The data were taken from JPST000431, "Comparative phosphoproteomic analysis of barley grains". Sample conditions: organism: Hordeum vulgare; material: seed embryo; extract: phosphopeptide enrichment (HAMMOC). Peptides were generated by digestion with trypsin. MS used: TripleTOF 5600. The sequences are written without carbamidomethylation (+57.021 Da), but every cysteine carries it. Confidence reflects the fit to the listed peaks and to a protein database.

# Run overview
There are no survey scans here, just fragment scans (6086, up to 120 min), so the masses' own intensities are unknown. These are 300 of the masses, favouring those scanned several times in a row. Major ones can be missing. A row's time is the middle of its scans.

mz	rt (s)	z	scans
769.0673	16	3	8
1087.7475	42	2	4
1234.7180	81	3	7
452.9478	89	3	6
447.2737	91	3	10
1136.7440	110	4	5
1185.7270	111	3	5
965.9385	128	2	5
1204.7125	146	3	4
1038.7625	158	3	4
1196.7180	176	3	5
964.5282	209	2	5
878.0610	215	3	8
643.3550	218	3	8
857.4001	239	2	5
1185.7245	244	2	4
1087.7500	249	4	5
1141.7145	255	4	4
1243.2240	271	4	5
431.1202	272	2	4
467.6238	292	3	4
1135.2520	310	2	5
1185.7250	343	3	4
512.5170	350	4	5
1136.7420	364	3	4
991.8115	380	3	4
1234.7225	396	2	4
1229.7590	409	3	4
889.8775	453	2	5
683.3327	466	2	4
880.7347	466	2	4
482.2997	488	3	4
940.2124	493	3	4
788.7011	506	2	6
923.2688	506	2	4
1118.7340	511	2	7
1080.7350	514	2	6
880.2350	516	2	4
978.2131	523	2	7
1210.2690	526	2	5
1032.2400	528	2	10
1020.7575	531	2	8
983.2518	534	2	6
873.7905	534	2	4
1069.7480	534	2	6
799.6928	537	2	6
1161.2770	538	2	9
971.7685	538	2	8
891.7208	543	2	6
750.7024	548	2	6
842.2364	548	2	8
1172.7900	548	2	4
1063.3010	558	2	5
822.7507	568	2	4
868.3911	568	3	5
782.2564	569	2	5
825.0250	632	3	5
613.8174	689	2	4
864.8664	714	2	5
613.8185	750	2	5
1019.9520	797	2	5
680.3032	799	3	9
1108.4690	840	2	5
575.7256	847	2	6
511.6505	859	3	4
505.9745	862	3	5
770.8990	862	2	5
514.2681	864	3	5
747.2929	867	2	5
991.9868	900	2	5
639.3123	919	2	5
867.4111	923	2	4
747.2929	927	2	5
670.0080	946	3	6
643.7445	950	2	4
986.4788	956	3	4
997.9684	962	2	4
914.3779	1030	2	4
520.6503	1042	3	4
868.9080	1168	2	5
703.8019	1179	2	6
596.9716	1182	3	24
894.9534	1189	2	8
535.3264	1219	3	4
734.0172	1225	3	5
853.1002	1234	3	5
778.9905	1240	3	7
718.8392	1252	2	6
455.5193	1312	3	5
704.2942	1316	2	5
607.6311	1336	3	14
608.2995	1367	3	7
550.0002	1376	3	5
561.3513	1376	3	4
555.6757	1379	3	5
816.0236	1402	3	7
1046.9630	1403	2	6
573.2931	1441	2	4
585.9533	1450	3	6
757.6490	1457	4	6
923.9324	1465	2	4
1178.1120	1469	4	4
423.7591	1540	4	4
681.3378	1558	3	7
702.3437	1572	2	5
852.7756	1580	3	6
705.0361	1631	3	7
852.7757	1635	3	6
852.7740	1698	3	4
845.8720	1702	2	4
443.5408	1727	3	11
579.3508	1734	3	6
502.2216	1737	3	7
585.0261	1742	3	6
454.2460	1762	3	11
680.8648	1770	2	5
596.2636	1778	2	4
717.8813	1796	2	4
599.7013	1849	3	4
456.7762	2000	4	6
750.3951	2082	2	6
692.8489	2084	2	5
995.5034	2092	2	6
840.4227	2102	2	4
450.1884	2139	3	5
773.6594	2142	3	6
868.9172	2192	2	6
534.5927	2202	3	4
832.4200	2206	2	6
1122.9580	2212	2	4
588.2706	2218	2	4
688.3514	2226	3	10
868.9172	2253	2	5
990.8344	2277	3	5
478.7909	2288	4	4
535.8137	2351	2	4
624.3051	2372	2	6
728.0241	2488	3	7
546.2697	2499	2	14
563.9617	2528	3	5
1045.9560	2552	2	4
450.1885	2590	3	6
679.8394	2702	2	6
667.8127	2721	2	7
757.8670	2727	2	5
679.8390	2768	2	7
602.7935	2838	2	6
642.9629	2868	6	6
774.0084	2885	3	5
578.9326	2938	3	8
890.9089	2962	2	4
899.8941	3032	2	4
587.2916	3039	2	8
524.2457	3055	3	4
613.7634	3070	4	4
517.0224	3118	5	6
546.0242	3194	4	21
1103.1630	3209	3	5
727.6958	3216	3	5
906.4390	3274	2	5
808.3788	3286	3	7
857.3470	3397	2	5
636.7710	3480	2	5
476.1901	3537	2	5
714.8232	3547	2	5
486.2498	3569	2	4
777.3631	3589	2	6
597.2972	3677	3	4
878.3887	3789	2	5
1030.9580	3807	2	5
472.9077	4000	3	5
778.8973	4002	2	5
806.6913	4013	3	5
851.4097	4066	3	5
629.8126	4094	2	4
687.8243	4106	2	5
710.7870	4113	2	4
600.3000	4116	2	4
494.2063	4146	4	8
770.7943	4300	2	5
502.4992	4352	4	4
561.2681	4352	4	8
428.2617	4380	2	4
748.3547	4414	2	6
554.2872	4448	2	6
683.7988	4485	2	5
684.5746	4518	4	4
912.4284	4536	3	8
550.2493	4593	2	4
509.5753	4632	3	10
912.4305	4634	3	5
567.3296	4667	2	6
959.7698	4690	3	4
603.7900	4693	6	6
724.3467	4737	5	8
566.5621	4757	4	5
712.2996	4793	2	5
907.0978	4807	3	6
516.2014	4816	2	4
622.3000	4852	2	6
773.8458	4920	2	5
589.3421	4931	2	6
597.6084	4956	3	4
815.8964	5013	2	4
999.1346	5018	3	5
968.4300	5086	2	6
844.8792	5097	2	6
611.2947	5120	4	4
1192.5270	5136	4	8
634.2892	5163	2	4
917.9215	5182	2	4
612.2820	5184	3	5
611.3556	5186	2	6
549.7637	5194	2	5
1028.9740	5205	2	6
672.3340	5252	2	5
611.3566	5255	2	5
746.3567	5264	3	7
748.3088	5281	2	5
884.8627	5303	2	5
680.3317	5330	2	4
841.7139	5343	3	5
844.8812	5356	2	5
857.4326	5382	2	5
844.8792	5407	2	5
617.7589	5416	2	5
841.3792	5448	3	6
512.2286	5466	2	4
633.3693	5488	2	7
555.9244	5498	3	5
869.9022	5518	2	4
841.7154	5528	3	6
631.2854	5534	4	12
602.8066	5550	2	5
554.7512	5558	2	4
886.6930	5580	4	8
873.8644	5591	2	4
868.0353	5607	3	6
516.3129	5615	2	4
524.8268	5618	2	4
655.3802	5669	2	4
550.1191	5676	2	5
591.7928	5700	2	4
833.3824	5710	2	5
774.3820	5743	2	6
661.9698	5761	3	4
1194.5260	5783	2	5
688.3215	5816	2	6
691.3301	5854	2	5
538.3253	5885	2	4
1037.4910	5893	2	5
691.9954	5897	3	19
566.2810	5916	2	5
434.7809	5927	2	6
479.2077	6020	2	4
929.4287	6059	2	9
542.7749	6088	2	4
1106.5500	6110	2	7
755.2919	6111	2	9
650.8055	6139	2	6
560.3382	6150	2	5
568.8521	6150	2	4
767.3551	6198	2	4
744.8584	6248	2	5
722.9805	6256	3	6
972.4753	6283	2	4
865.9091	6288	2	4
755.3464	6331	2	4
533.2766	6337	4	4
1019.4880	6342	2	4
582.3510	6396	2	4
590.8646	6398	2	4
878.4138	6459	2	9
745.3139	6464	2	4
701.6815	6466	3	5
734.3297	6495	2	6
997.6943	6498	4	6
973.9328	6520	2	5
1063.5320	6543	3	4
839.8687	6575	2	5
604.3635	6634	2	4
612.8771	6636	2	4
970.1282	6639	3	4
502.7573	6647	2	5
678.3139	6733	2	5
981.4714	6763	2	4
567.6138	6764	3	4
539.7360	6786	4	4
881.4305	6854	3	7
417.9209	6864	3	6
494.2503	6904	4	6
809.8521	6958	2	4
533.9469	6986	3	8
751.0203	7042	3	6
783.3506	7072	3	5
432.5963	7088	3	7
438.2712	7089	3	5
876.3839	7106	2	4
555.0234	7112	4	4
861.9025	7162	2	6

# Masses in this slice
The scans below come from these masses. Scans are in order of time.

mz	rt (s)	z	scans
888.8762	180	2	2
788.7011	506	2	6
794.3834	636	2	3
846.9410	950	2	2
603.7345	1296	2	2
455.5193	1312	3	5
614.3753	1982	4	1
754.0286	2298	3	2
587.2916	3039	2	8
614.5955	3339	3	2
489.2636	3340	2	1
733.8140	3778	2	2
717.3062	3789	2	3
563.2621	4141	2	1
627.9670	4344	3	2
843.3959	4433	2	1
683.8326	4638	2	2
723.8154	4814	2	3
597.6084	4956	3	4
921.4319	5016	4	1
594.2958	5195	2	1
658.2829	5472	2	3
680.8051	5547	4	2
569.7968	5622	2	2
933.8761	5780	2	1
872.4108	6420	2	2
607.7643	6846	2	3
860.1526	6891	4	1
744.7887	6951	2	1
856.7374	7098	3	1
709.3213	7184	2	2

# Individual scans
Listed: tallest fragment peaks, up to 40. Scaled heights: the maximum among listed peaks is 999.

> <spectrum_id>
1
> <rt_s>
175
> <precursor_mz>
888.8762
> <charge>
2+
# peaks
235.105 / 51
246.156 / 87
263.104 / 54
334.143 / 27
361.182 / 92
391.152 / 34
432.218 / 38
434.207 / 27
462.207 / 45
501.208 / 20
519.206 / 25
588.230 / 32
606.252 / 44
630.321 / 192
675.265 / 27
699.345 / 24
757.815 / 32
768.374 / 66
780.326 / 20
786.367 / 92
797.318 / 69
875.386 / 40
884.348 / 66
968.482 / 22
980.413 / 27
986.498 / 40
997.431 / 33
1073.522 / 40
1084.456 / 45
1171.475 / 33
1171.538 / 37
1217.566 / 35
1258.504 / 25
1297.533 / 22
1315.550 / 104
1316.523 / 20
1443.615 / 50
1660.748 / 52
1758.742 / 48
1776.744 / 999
Candidate sequences: {"DFAGAGSSSLSS[Phospho]PTADAR": "99%"}
Fragment assignments: y2 246.156, y3 361.182, y4 432.218, y6 630.321, y7 797.318, y8 884.348, y9 997.431, y10 1084.456, y13 1315.550, y15 1443.615, y16++ 757.815, b2 263.104, b3 334.143, b5 462.207, b7 606.252, b9 780.326, b11 980.413, y7-H3PO4 699.345, y8-H3PO4 786.367, y10-H3PO4 986.498, y11-H3PO4 1073.522, y13-H3PO4 1217.566, y13-H2O 1297.533, b6-H2O 501.208, b7-H2O 588.230, b8-H2O 675.265, b10-H2O 875.386, a2 235.105, parent 1776.744

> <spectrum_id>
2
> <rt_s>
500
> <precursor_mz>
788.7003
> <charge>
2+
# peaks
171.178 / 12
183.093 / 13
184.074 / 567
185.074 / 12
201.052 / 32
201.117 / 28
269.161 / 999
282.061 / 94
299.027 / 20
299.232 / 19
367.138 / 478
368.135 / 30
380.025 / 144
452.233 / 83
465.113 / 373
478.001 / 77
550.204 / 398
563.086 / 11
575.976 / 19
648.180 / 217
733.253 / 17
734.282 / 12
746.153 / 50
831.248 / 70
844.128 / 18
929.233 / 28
Candidate sequences: no peptide assigned

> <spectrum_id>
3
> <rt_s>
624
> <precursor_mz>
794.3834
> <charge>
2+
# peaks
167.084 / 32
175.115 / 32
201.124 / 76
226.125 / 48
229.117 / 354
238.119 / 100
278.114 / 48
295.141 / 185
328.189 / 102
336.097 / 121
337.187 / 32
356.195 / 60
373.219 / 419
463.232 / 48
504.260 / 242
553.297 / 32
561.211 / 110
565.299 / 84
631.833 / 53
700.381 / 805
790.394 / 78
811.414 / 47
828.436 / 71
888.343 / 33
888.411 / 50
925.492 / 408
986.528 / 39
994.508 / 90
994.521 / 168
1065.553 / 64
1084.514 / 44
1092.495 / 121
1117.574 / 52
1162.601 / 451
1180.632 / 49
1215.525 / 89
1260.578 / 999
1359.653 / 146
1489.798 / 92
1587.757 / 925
Candidate sequences: {"VEVPAS[Phospho]PQPVMPTR": "99%"}
Fragment assignments: y3 373.219, y4 504.260, y6 700.381, y7 828.436, y8 925.492, y9 1092.495, y11 1260.578, y12 1359.653, b2 229.117, b3 328.189, b10 1084.514, b11 1215.525, y3-NH3 356.195, y7-NH3 811.414, y9-H3PO4 994.508, y10-H3PO4 1065.553, y11-H3PO4 1162.601, b6-H3PO4 565.299, b8-H3PO4 790.394, b10-H3PO4 986.528, b11-H3PO4 1117.574, a2 201.124, parent 1587.757, internal PAS[Phospho] 336.097, internal PAS[Phospho]PQ 561.211

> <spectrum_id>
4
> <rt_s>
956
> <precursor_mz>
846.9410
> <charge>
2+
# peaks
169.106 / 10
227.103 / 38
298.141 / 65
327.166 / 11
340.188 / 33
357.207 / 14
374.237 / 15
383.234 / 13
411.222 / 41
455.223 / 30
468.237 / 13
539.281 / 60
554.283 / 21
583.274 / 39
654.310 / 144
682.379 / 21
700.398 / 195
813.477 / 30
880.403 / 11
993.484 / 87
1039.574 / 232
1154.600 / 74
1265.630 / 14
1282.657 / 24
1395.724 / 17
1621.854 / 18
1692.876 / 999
Candidate sequences: {"APELQDPEIPTQQVK": "99%"}
Fragment assignments: y3 374.237, y6 700.398, y7 813.477, y9 1039.574, y10 1154.600, y11 1282.657, y12 1395.724, y14 1621.854, b3 298.141, b4 411.222, b5 539.281, b6 654.310, b8 880.403, b9 993.484, y3-NH3 357.207, y6-H2O 682.379, y11-NH3 1265.630, parent 1692.876, internal PE 227.103, internal PTQ 327.166, internal PEL 340.188, internal PTQQ 455.223, internal PELQD 583.274

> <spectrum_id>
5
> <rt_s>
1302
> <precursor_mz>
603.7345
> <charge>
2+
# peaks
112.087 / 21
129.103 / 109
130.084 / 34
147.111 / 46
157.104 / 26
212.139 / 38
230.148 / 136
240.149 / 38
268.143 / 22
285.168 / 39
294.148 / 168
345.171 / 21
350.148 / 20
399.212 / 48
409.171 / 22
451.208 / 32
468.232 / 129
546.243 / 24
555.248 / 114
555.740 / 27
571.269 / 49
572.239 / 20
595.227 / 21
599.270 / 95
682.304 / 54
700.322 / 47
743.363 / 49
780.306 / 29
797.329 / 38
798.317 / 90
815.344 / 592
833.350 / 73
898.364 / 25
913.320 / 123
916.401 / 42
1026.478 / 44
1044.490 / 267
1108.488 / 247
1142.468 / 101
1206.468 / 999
Candidate sequences: {"RQNS[Phospho]MTDM[Oxidation]K": "98%"}
Fragment assignments: y1 147.111, y2 294.148, y3 409.171, b2 285.168, b3 399.212, b7 913.320, y1-H2O 129.103, y1-NH3 130.084, y2-CH4SO 230.148, b2-NH3 268.143, b4-H3PO4 468.232, b5-H3PO4 599.270, b6-H3PO4 700.322, b7-H3PO4 815.344, parent-NH3++ 595.227, parent 1206.468, R-NH3 immonium 112.087

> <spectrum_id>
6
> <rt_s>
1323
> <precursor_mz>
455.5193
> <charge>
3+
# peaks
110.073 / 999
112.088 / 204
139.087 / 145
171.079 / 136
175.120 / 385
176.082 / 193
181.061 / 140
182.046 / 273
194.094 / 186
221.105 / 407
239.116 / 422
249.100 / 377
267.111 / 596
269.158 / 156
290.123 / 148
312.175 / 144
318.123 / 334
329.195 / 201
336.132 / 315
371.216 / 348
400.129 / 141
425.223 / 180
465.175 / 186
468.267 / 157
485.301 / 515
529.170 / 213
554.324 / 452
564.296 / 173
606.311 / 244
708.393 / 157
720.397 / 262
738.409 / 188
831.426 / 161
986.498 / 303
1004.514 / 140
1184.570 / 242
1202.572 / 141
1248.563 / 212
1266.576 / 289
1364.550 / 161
Candidate sequences: {"DM[Oxidation]HEPSS[Phospho]PGRR": "85%", "DM[Oxidation]HEPS[Phospho]SPGRR": "15%"}
Localization is not certain.
Fragment assignments (top candidate): y1 175.120, y4 485.301, b3 400.129, b4 529.170, y3-NH3 371.216, y4-NH3 468.267, y5-H3PO4 554.324, y7-H3PO4 738.409, y9-H3PO4 1004.514, b3-CH4SO 336.132, b4-CH4SO 465.175, parent 1364.550, H immonium 110.073, R-NH3 immonium 112.088

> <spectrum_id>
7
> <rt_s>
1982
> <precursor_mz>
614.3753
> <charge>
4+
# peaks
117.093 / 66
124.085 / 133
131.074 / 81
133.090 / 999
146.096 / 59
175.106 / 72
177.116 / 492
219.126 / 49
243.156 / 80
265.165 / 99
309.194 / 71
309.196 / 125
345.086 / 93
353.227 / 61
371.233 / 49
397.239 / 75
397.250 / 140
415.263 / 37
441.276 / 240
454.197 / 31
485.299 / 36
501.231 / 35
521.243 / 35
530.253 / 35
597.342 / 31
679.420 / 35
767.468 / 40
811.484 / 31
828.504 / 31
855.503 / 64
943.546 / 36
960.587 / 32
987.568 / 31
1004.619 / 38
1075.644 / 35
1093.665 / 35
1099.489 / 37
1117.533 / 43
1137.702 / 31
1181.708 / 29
Candidate sequences: not identified

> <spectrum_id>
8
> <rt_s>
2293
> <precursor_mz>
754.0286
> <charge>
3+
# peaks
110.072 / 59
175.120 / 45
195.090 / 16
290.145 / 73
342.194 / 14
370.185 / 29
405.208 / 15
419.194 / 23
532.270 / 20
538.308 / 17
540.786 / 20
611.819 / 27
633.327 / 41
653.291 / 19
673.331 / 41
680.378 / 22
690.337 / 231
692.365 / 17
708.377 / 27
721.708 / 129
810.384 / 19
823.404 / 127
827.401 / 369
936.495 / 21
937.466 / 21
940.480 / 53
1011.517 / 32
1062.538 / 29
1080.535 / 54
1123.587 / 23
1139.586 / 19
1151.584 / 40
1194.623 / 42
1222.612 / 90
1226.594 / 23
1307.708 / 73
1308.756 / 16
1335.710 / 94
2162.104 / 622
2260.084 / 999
Candidate sequences: {"S[Phospho]GSRPQLDLSGAAIHGTLEDR": "60%", "SGS[Phospho]RPQLDLSGAAIHGTLEDR": "40%"}
Localization is not certain.
Fragment assignments (top candidate): y1 175.120, y2 290.145, y3 419.194, y4 532.270, y5 633.327, y6 690.337, y7 827.401, y8 940.480, y9 1011.517, y11 1139.586, y12 1226.594, y7-NH3 810.384, b4-H3PO4 370.185, b7-H3PO4 708.377, b8-H3PO4 823.404, b9-H3PO4 936.495, b11-H3PO4 1080.535, b11-H3PO4++ 540.786, b12-H3PO4 1151.584, b13-H3PO4 1222.612, b13-H3PO4++ 611.819, b14-H3PO4 1335.710, H immonium 110.072

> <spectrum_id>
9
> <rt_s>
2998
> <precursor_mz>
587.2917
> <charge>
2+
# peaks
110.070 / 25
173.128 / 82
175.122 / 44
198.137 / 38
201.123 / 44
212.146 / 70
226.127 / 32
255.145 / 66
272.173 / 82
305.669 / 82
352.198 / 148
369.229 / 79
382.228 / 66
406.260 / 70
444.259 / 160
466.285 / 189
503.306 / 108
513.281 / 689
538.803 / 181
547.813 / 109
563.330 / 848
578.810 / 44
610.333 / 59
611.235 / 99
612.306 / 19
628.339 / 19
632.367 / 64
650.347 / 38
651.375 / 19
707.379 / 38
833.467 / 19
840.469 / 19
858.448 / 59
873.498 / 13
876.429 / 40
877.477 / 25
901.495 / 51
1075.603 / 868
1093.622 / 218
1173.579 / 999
Candidate sequences: {"SISRS[Phospho]PPPPR": "99%"}
Fragment assignments: y1 175.122, y2 272.173, y3 369.229, y4 466.285, y5 563.330, b2 201.123, b4 444.259, y2-NH3 255.145, y3-NH3 352.198, y6-H3PO4 632.367, b5-H3PO4 513.281, b6-H3PO4 610.333, b6-H3PO4++ 305.669, b7-H3PO4 707.379, b9-H3PO4 901.495, a2 173.128, parent 1173.579

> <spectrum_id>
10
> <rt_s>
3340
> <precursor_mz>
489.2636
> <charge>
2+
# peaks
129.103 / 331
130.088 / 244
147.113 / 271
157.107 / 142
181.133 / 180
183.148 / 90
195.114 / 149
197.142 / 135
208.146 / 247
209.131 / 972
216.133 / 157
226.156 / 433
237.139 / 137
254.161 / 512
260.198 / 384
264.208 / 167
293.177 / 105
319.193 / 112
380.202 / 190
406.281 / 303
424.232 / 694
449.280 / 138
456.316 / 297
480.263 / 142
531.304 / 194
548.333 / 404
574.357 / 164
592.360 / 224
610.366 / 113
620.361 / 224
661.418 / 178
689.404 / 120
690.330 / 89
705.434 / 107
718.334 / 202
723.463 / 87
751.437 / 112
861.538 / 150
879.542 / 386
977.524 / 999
Candidate sequences: {"RPTS[Phospho]PVLK": "85%", "RPT[Phospho]SPVLK": "10%"}
Localization is not certain.
Fragment assignments (top candidate): y1 147.113, y2 260.198, y4 456.316, b2 254.161, b6 718.334, y1-H2O 129.103, y1-NH3 130.088, b2-NH3 237.139, b4-H3PO4 424.232, b6-H3PO4 620.361, a6 690.330, parent-H2O++ 480.263, parent 977.524

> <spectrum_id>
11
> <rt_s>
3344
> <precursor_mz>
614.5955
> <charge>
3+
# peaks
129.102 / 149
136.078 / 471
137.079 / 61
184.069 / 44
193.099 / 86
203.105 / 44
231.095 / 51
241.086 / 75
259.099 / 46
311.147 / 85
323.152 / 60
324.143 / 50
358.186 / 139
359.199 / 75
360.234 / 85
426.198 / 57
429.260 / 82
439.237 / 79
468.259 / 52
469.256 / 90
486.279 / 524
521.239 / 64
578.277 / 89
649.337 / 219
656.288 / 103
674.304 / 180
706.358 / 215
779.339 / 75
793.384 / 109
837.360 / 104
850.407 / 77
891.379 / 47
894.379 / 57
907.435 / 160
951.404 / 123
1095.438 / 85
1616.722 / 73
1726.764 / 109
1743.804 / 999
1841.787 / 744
Candidate sequences: {"KTEEEGYGGSGYGS[Phospho]GRK": "99%"}
Fragment assignments: y3 360.234, y8 891.379, b3 359.199, b6 674.304, b7 837.360, b8 894.379, b9 951.404, b11 1095.438, y1-H2O 129.102, y4-H3PO4 429.260, y5-H3PO4 486.279, y6-H3PO4 649.337, y7-H3PO4 706.358, y8-H3PO4 793.384, y9-H3PO4 850.407, y10-H3PO4 907.435, b6-H2O 656.288, Y immonium 136.078

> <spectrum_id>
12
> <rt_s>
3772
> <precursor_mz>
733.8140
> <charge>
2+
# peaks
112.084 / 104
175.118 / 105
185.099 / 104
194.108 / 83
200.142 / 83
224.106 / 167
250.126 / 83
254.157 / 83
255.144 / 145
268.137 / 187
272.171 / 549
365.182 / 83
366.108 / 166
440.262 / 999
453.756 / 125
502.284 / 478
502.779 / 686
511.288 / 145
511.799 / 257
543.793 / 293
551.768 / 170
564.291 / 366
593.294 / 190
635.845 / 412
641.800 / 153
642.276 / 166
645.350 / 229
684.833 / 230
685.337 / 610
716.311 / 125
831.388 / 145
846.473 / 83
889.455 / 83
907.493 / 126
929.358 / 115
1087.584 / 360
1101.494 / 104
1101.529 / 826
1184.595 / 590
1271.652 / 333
Candidate sequences: {"S[Phospho]PTPPGSRS[Phospho]PAPR": "35%", "S[Phospho]PTPPGS[Phospho]RSPAPR": "35%", "SPT[Phospho]PPGS[Phospho]RSPAPR": "10%", "SPT[Phospho]PPGSRS[Phospho]PAPR": "5%"}
Localization is not certain.
Fragment assignments (top candidate): y1 175.118, y2 272.171, y4 440.262, y10 1101.529, b3 366.108, y2-NH3 255.144, y9-H3PO4++ 453.756, y10-H3PO4++ 502.284, y12-NH3++ 641.800, b4-H3PO4 365.182, parent-H3PO4++ 684.833

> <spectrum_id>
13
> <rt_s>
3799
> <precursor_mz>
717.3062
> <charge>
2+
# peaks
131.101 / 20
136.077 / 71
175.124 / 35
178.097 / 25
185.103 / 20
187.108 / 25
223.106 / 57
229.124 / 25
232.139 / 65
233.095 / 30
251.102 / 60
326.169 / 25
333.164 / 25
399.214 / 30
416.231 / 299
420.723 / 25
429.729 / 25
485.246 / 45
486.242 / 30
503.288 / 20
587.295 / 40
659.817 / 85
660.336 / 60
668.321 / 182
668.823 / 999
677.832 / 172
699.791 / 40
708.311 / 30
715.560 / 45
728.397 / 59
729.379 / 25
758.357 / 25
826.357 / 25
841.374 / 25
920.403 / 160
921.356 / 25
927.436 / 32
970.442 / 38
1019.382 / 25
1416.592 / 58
Candidate sequences: {"YSVEESRS[Phospho]PSGR": "85%"}
Fragment assignments: y2 232.139, y4 416.231, y7 826.357, b2 251.102, y5-H3PO4 485.246, b2-H2O 233.095, b8-H3PO4 920.403, a2 223.106, parent-H3PO4++ 668.321, parent-H2O++ 708.311, Y immonium 136.077

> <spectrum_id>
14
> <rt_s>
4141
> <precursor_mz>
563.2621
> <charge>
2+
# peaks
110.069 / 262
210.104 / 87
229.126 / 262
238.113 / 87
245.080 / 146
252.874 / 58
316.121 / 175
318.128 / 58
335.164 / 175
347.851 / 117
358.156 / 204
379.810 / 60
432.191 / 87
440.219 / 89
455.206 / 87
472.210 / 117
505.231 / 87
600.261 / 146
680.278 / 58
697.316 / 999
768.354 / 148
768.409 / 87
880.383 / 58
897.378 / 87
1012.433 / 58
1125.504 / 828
Candidate sequences: {"LDEAPQHCR": "90%"}
Fragment assignments: y3 472.210, y4 600.261, y5 697.316, y6 768.354, y8 1012.433, b3 358.156, y2-NH3 318.128, y7-NH3 880.383, parent 1125.504, H immonium 110.069

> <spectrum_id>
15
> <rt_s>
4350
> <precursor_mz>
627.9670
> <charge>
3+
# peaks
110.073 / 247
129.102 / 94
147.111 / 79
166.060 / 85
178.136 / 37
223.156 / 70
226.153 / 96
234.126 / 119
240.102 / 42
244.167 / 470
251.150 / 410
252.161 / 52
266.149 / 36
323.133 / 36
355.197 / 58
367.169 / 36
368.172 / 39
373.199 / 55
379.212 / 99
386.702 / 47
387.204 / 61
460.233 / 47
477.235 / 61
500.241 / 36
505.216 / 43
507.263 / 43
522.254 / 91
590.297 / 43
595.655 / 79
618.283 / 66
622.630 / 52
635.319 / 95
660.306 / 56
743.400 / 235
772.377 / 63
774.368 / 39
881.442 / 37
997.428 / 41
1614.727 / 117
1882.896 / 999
Candidate sequences: {"LHQQQHLSS[Phospho]PSVSEPK": "80%", "LHQQQHLS[Phospho]SPSVSEPK": "20%"}
Localization is not certain.
Fragment assignments (top candidate): y1 147.111, y2 244.167, y4 460.233, y7 743.400, y9 997.428, b2 251.150, b3 379.212, b4 507.263, b5 635.319, b6 772.377, b6++ 386.702, y1-H2O 129.102, y2-H2O 226.153, y3-H2O 355.197, y14-NH3 1614.727, a2 223.156, H immonium 110.073

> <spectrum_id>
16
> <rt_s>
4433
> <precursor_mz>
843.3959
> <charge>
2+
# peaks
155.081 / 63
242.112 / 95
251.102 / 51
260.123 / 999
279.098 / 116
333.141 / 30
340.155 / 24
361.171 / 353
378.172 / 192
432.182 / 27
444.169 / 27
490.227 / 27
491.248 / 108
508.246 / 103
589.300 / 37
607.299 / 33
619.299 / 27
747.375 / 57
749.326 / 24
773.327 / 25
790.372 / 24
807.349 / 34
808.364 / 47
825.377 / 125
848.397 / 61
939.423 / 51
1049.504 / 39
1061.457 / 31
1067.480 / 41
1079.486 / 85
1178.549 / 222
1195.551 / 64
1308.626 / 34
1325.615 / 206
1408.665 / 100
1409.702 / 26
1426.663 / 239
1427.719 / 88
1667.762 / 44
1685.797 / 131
Candidate sequences: {"DYVLQQTCAVFTPGS": "99%"}
Fragment assignments: y3 260.123, y4 361.171, y5 508.246, y6 607.299, y9 939.423, y10 1067.480, y11 1195.551, y12 1308.626, b2 279.098, b3 378.172, b4 491.248, b5 619.299, b6 747.375, b9 1079.486, b10 1178.549, b11 1325.615, b12 1426.663, y3-H2O 242.112, y5-H2O 490.227, y6-H2O 589.300, b9-H2O 1061.457, b12-H2O 1408.665, a2 251.102, internal PG 155.081

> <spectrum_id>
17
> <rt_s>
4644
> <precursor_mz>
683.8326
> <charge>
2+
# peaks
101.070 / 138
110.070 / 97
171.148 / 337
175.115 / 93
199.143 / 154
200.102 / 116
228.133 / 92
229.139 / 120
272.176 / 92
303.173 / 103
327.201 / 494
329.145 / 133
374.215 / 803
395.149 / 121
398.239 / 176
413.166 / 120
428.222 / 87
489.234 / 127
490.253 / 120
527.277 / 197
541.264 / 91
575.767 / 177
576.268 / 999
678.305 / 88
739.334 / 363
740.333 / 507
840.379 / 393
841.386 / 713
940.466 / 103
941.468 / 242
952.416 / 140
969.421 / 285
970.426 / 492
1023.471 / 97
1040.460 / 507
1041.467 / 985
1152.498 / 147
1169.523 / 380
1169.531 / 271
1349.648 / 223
Candidate sequences: {"VVQAETYSDAGAR": "99%"}
Fragment assignments: y1 175.115, y3 303.173, y4 374.215, y5 489.234, y6 576.268, y7 739.334, y8 840.379, y9 969.421, y10 1040.460, b2 199.143, b3 327.201, b4 398.239, b5 527.277, a2 171.148, internal QA 200.102, internal VQ 228.133, internal QAE 329.145, Q immonium 101.070

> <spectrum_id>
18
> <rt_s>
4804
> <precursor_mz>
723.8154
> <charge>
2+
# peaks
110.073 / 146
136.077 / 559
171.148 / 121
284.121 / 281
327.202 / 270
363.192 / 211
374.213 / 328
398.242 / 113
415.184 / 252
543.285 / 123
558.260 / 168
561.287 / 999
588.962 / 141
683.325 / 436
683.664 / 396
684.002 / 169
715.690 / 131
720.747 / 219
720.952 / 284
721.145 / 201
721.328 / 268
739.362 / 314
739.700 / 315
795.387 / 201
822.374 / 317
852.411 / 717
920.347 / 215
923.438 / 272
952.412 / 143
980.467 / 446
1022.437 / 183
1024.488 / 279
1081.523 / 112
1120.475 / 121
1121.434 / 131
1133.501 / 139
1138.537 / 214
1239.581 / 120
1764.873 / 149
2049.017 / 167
Relative to scan 17, this peptide measures about 79.97 Da heavier. Shared peaks include that scan's b3, b4 and y4. Moved by the same mass: that scan's y8 to 920.347.
Candidate sequences: {"VVQAETYS[Phospho]DAGAR": "98%"}
Fragment assignments: y4 374.213, y8 920.347, b3 327.202, b4 398.242, y6-H3PO4 558.260, y7-H3PO4 721.328, y8-H3PO4 822.374, y10-H3PO4 1022.437, a2 171.148, Y immonium 136.077
Likely also present: HGTAHTGPHGHHRPAAAAPADPAYTGTGAGAYPTTDK [z=5] - y5 561.287, y7 795.387, y8 852.411, y10 980.467, y11 1081.523, y12 1138.537, y13 1239.581

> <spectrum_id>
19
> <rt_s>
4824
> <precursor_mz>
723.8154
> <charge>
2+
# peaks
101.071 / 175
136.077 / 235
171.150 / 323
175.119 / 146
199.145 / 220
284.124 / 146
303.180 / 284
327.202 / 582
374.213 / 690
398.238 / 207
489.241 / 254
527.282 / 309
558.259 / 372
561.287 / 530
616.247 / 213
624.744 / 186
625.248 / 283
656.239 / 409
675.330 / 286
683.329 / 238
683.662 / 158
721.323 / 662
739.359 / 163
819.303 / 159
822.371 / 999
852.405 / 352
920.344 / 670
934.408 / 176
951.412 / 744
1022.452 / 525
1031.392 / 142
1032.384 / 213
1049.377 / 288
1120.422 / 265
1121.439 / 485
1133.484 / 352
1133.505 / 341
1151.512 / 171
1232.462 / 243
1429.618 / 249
Same precursor as scan 18 and at about the same time. Shared peaks include that scan's b3, b4, y4 and y8.
Candidate sequences: {"VVQAETYS[Phospho]DAGAR": "99%"}
Fragment assignments: y1 175.119, y3 303.180, y4 374.213, y5 489.241, y6 656.239, y7 819.303, y8 920.344, y10 1120.422, y11++ 624.744, b2 199.145, b3 327.202, b4 398.238, b5 527.282, y6-H3PO4 558.259, y7-H3PO4 721.323, y8-H3PO4 822.371, y9-H3PO4 951.412, y9-H2O 1031.392, y10-H3PO4 1022.452, a2 171.150, Q immonium 101.071, Y immonium 136.077, y11++ 13C 625.248

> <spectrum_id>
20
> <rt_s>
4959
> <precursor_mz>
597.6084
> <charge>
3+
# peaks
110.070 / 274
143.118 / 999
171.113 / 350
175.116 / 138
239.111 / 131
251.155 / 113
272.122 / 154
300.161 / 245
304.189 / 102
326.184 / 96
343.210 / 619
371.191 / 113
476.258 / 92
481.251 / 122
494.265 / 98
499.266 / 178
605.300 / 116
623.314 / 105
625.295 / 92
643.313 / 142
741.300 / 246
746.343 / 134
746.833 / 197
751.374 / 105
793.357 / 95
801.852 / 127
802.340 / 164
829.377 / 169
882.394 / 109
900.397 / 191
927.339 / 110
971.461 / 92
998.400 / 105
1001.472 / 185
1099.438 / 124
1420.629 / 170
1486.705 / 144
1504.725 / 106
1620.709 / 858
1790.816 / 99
Candidate sequences: {"AVEAALHTAGEGSSS[Phospho]PAR": "75%", "AVEAALHTAGEGSS[Phospho]SPAR": "20%"}
Localization is not certain.
Fragment assignments (top candidate): y1 175.116, y3 343.210, y7 741.300, y9 927.339, y10 998.400, y11 1099.438, y14 1420.629, y15++ 746.343, y16 1620.709, b2 171.113, b3 300.161, b4 371.191, y3-NH3 326.184, y5-H3PO4 499.266, y7-H3PO4 643.313, y9-H3PO4 829.377, y11-H3PO4 1001.472, y16-H2O++ 801.852, y16-NH3++ 802.340, a2 143.118, parent 1790.816, H immonium 110.070

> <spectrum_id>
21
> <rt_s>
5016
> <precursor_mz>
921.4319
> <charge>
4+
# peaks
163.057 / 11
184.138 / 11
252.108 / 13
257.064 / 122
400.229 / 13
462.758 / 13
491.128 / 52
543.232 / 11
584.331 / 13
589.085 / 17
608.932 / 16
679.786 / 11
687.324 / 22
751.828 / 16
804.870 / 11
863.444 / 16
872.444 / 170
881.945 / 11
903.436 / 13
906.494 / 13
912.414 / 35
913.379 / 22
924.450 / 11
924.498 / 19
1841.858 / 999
Candidate sequences: none found

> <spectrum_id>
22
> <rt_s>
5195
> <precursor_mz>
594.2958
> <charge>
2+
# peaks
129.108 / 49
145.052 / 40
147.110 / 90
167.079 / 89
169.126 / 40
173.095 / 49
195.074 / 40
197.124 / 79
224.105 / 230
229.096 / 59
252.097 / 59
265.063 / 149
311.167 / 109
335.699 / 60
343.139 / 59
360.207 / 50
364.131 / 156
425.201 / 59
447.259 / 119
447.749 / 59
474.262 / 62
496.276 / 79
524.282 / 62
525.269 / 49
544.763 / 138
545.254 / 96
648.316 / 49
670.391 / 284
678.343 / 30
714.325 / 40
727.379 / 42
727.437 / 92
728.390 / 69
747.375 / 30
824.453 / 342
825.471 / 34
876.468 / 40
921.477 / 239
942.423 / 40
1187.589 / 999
Candidate sequences: {"VPS[Phospho]PGPVNNVK": "95%"}
Fragment assignments: y4 474.262, y6 670.391, y6++ 335.699, y8 824.453, y10++ 544.763, b3 364.131, b7 714.325, b9 942.423, parent 1187.589, internal PVNNV 524.282

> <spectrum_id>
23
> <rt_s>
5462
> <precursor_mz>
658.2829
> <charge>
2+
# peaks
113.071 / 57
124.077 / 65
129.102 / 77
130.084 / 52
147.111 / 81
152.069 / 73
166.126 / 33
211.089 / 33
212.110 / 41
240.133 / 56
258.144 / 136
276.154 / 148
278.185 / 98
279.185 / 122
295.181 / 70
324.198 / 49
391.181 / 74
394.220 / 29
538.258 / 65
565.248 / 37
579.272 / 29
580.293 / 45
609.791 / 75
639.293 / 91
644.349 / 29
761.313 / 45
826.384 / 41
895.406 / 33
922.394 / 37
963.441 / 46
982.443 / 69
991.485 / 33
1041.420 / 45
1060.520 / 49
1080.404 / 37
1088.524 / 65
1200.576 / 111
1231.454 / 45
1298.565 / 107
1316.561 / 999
Candidate sequences: unknown

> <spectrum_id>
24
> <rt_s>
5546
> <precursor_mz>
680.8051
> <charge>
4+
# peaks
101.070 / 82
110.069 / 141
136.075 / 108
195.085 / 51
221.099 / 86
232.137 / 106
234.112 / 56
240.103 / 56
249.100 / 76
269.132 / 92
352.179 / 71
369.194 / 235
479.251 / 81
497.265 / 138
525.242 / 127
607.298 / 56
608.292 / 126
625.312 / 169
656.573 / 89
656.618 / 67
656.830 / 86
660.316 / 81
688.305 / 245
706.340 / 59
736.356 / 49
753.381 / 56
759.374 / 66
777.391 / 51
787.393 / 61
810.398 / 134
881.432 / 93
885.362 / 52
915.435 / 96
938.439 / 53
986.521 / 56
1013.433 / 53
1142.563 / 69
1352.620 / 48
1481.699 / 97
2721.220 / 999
Candidate sequences: {"[Acetyl]-AERGS[Phospho]YVQVQHGGQYGAGQQQHGR": "99%"}
Fragment assignments: y2 232.137, y3 369.194, y4 497.265, y5 625.312, y6 753.381, y7 810.398, y8 881.432, y9 938.439, b7 885.362, b18+++ 656.618, y3-NH3 352.179, y4-H2O 479.251, y5-NH3 608.292, y6-NH3 736.356, b5-H3PO4 525.242, b6-H3PO4 688.305, b8-H3PO4 915.435, b10-H3PO4 1142.563, Q immonium 101.070, H immonium 110.069, Y immonium 136.075

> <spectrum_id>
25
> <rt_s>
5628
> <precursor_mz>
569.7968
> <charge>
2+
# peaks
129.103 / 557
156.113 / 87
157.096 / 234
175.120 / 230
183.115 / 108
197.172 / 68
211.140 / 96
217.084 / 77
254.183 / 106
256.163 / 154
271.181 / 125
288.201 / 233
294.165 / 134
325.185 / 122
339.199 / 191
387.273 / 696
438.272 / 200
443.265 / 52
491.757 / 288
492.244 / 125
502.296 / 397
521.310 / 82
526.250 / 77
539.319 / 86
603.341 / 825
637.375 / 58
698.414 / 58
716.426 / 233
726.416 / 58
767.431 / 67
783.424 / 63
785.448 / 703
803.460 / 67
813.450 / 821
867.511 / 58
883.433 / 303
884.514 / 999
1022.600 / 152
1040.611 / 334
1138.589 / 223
Candidate sequences: {"GVVS[Phospho]LTDVLR": "99%"}
Fragment assignments: y1 175.120, y2 288.201, y3 387.273, y4 502.296, y5 603.341, y6 716.426, y7 883.433, y8++ 491.757, b2 157.096, b3 256.163, y2-NH3 271.181, y6-H2O 698.414, y7-H3PO4 785.448, y8-H3PO4 884.514, b4-H3PO4 325.185, b5-H3PO4 438.272, b6-H3PO4 539.319, a2 129.103

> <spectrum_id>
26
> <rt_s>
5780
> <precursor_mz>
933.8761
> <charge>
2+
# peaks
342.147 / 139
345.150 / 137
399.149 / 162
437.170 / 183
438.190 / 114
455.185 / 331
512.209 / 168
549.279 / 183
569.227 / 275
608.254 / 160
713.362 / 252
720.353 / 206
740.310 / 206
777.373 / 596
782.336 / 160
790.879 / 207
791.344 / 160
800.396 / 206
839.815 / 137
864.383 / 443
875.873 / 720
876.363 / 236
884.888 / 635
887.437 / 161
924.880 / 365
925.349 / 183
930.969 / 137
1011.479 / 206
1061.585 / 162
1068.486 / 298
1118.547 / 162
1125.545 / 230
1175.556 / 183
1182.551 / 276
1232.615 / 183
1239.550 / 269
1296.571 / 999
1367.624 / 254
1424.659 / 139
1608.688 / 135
Candidate sequences: {"TS[Phospho]SSGAGGGGGFSGGNNM[Oxidation]LR": "45%", "TSS[Phospho]SGAGGGGGFSGGNNM[Oxidation]LR": "25%", "TSSS[Phospho]GAGGGGGFSGGNNM[Oxidation]LR": "15%", "T[Phospho]SSSGAGGGGGFSGGNNM[Oxidation]LR": "15%"}
Localization is not certain.
Fragment assignments (top candidate): y4 549.279, y6 720.353, y7 777.373, y8 864.383, y9 1011.479, y10 1068.486, y12 1182.551, y13 1239.550, y14 1296.571, y15 1367.624, y16 1424.659, y12-CH4SO 1118.547, y18-NH3++ 791.344, parent-H3PO4++ 884.888, parent-H2O++ 924.880, parent-NH3++ 925.349

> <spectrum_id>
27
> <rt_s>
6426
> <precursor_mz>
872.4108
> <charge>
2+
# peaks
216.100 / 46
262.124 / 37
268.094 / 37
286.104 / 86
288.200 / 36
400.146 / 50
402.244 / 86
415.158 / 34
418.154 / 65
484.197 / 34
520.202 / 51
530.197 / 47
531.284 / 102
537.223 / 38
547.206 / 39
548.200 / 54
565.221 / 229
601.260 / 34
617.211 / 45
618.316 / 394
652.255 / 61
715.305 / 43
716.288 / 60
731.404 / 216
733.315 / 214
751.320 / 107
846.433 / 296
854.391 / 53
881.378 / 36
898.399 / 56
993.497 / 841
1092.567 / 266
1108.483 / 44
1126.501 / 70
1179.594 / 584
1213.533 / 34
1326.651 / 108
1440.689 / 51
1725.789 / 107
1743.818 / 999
Candidate sequences: {"DSTNFSVFDISENLR": "99%"}
Fragment assignments: y2 288.200, y3 402.244, y4 531.284, y5 618.316, y6 731.404, y7 846.433, y8 993.497, y9 1092.567, y10 1179.594, y11 1326.651, y12 1440.689, b4 418.154, b5 565.221, b6 652.255, b7 751.320, b8 898.399, b10 1126.501, b11 1213.533, b3-H2O 286.104, b4-H2O 400.146, b5-H2O 547.206, b5-NH3 548.200, b7-H2O 733.315, b10-H2O 1108.483, parent 1743.818

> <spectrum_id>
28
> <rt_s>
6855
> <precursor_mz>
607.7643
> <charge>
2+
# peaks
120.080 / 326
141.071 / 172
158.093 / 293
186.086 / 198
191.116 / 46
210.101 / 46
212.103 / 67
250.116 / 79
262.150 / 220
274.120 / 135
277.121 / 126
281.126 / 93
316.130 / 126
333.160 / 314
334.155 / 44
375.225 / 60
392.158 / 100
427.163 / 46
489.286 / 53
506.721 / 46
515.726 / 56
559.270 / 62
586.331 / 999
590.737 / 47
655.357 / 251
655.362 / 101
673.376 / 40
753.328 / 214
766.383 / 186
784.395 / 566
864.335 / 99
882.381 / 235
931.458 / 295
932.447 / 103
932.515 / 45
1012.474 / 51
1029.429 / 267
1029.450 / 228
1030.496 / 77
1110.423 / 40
Candidate sequences: {"NAFES[Phospho]PNLSR": "99%"}
Fragment assignments: y2 262.150, y4 489.286, y5 586.331, y6 753.328, y7 882.381, y8 1029.450, b2 186.086, b3 333.160, y6-H3PO4 655.357, y7-H3PO4 784.395, y8-H3PO4 931.458, y8-NH3++ 506.721, b3-NH3 316.130, a2 158.093, internal PN 212.103, internal FE 277.121, F immonium 120.080

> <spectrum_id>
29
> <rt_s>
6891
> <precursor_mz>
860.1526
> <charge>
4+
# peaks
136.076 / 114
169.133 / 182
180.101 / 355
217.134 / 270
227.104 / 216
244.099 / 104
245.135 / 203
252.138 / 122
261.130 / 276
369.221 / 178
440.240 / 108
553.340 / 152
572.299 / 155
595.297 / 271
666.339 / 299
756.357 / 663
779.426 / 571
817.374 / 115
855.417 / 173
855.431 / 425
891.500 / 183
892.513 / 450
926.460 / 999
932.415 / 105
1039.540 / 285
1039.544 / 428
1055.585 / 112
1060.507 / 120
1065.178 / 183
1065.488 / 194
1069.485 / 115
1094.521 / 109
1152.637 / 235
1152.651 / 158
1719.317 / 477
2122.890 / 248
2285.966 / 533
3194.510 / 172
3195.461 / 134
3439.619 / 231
Candidate sequences: {"LM[Oxidation]PEPTAVALLYAQQQQQLMHDNMGS[Phospho]GIEK": "90%"}
Fragment assignments: y18 2122.890, y19 2285.966, b2 261.130, b7 756.357, b8 855.431, b9 926.460, b10 1039.544, b11 1152.637, y6-H3PO4 572.299, y8-H3PO4 817.374, y9-H3PO4 932.415, y10-H3PO4 1069.485, internal PE 227.104, Y immonium 136.076

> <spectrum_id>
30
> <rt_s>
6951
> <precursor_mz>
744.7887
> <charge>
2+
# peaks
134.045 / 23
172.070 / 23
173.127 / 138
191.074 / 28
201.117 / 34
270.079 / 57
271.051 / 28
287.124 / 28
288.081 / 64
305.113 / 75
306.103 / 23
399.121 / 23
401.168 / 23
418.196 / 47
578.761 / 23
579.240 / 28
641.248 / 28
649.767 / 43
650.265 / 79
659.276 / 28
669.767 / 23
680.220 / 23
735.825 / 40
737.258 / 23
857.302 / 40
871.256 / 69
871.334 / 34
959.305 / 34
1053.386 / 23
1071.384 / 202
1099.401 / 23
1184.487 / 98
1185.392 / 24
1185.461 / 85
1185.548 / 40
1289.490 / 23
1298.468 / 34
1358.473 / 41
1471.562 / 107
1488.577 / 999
Candidate sequences: none found

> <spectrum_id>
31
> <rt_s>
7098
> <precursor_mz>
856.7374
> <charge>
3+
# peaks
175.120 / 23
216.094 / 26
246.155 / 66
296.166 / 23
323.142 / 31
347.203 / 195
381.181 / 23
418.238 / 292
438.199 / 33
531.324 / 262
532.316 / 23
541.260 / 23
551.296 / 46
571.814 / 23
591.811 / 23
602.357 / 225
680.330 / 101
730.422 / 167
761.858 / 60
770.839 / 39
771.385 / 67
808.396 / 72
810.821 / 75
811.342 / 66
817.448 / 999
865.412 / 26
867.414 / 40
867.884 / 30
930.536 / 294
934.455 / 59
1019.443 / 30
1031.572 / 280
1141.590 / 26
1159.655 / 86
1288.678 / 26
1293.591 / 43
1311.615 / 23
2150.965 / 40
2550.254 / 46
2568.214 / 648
Candidate sequences: {"VSGHGLEGAGS[Phospho]FTEQTISQALATAR": "85%", "VSGHGLEGAGSFT[Phospho]EQTISQALATAR": "15%"}
Localization is not certain.
Fragment assignments (top candidate): y1 175.120, y2 246.155, y3 347.203, y4 418.238, y5 531.324, y6 602.357, y7 730.422, y8 817.448, y9 930.536, y10 1031.572, y11 1159.655, y12 1288.678, b4 381.181, b5 438.199, b6 551.296, b7 680.330, b9 808.396, b10 865.412, b20++ 1019.443, b21 2150.965, y11-NH3++ 571.814, b12-H3PO4++ 541.260, b16-H3PO4++ 770.839, b16-H2O++ 810.821, b16-NH3++ 811.342, b17-NH3++ 867.884

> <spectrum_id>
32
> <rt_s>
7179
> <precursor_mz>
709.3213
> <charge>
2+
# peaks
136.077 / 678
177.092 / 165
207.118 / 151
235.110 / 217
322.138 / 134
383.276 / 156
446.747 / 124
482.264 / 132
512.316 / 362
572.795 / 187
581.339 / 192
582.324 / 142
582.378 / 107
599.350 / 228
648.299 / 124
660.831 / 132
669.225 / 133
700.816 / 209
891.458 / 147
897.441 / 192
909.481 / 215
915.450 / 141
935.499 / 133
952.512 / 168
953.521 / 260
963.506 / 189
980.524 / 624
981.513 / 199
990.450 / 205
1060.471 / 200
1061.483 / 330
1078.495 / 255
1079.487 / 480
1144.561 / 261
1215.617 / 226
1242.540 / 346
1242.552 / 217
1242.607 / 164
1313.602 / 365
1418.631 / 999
Candidate sequences: {"RLLESPSGS[Phospho]AYAS": "50%", "RLLESPS[Phospho]GSAYAS": "40%"}
Localization is not certain.
Fragment assignments (top candidate): b3 383.276, b4 512.316, b5 599.350, b10 1078.495, y3-H2O 322.138, b5-H2O 581.339, b5-NH3 582.324, b9-H3PO4 909.481, b10-H3PO4 980.524, b10-H2O 1060.471, b10-NH3 1061.483, b12-NH3++ 648.299, parent-NH3++ 700.816, Y immonium 136.077

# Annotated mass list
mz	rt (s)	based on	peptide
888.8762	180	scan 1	DFAGAGSSSLSS[Phospho]PTADAR
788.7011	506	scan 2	unknown
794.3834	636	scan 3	VEVPAS[Phospho]PQPVMPTR
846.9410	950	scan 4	APELQDPEIPTQQVK
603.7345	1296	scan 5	RQNS[Phospho]MTDM[Oxidation]K
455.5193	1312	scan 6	DM[Oxidation]HEPSS[Phospho]PGRR (site uncertain)
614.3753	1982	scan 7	unknown
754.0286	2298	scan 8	S[Phospho]GSRPQLDLSGAAIHGTLEDR (site uncertain)
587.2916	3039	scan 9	SISRS[Phospho]PPPPR
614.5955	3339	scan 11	KTEEEGYGGSGYGS[Phospho]GRK
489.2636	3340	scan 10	RPTS[Phospho]PVLK (site uncertain)
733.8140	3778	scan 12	S[Phospho]PTPPGSRS[Phospho]PAPR (site uncertain)
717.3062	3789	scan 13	YSVEESRS[Phospho]PSGR
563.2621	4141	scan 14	LDEAPQHCR
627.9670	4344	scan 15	LHQQQHLSS[Phospho]PSVSEPK (site uncertain)
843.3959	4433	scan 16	DYVLQQTCAVFTPGS
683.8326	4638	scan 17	VVQAETYSDAGAR
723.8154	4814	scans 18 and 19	VVQAETYS[Phospho]DAGAR
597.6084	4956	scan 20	AVEAALHTAGEGSSS[Phospho]PAR (site uncertain)
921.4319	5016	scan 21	unknown
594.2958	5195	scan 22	VPS[Phospho]PGPVNNVK
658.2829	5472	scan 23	unknown
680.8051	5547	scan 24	[Acetyl]-AERGS[Phospho]YVQVQHGGQYGAGQQQHGR
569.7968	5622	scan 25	GVVS[Phospho]LTDVLR
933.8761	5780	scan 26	TS[Phospho]SSGAGGGGGFSGGNNM[Oxidation]LR (site uncertain)
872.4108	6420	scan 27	DSTNFSVFDISENLR
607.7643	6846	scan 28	NAFES[Phospho]PNLSR
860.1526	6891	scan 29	LM[Oxidation]PEPTAVALLYAQQQQQLMHDNMGS[Phospho]GIEK
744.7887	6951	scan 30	unknown
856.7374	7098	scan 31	VSGHGLEGAGS[Phospho]FTEQTISQALATAR (site uncertain)
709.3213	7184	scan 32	RLLESPSGS[Phospho]AYAS (site uncertain)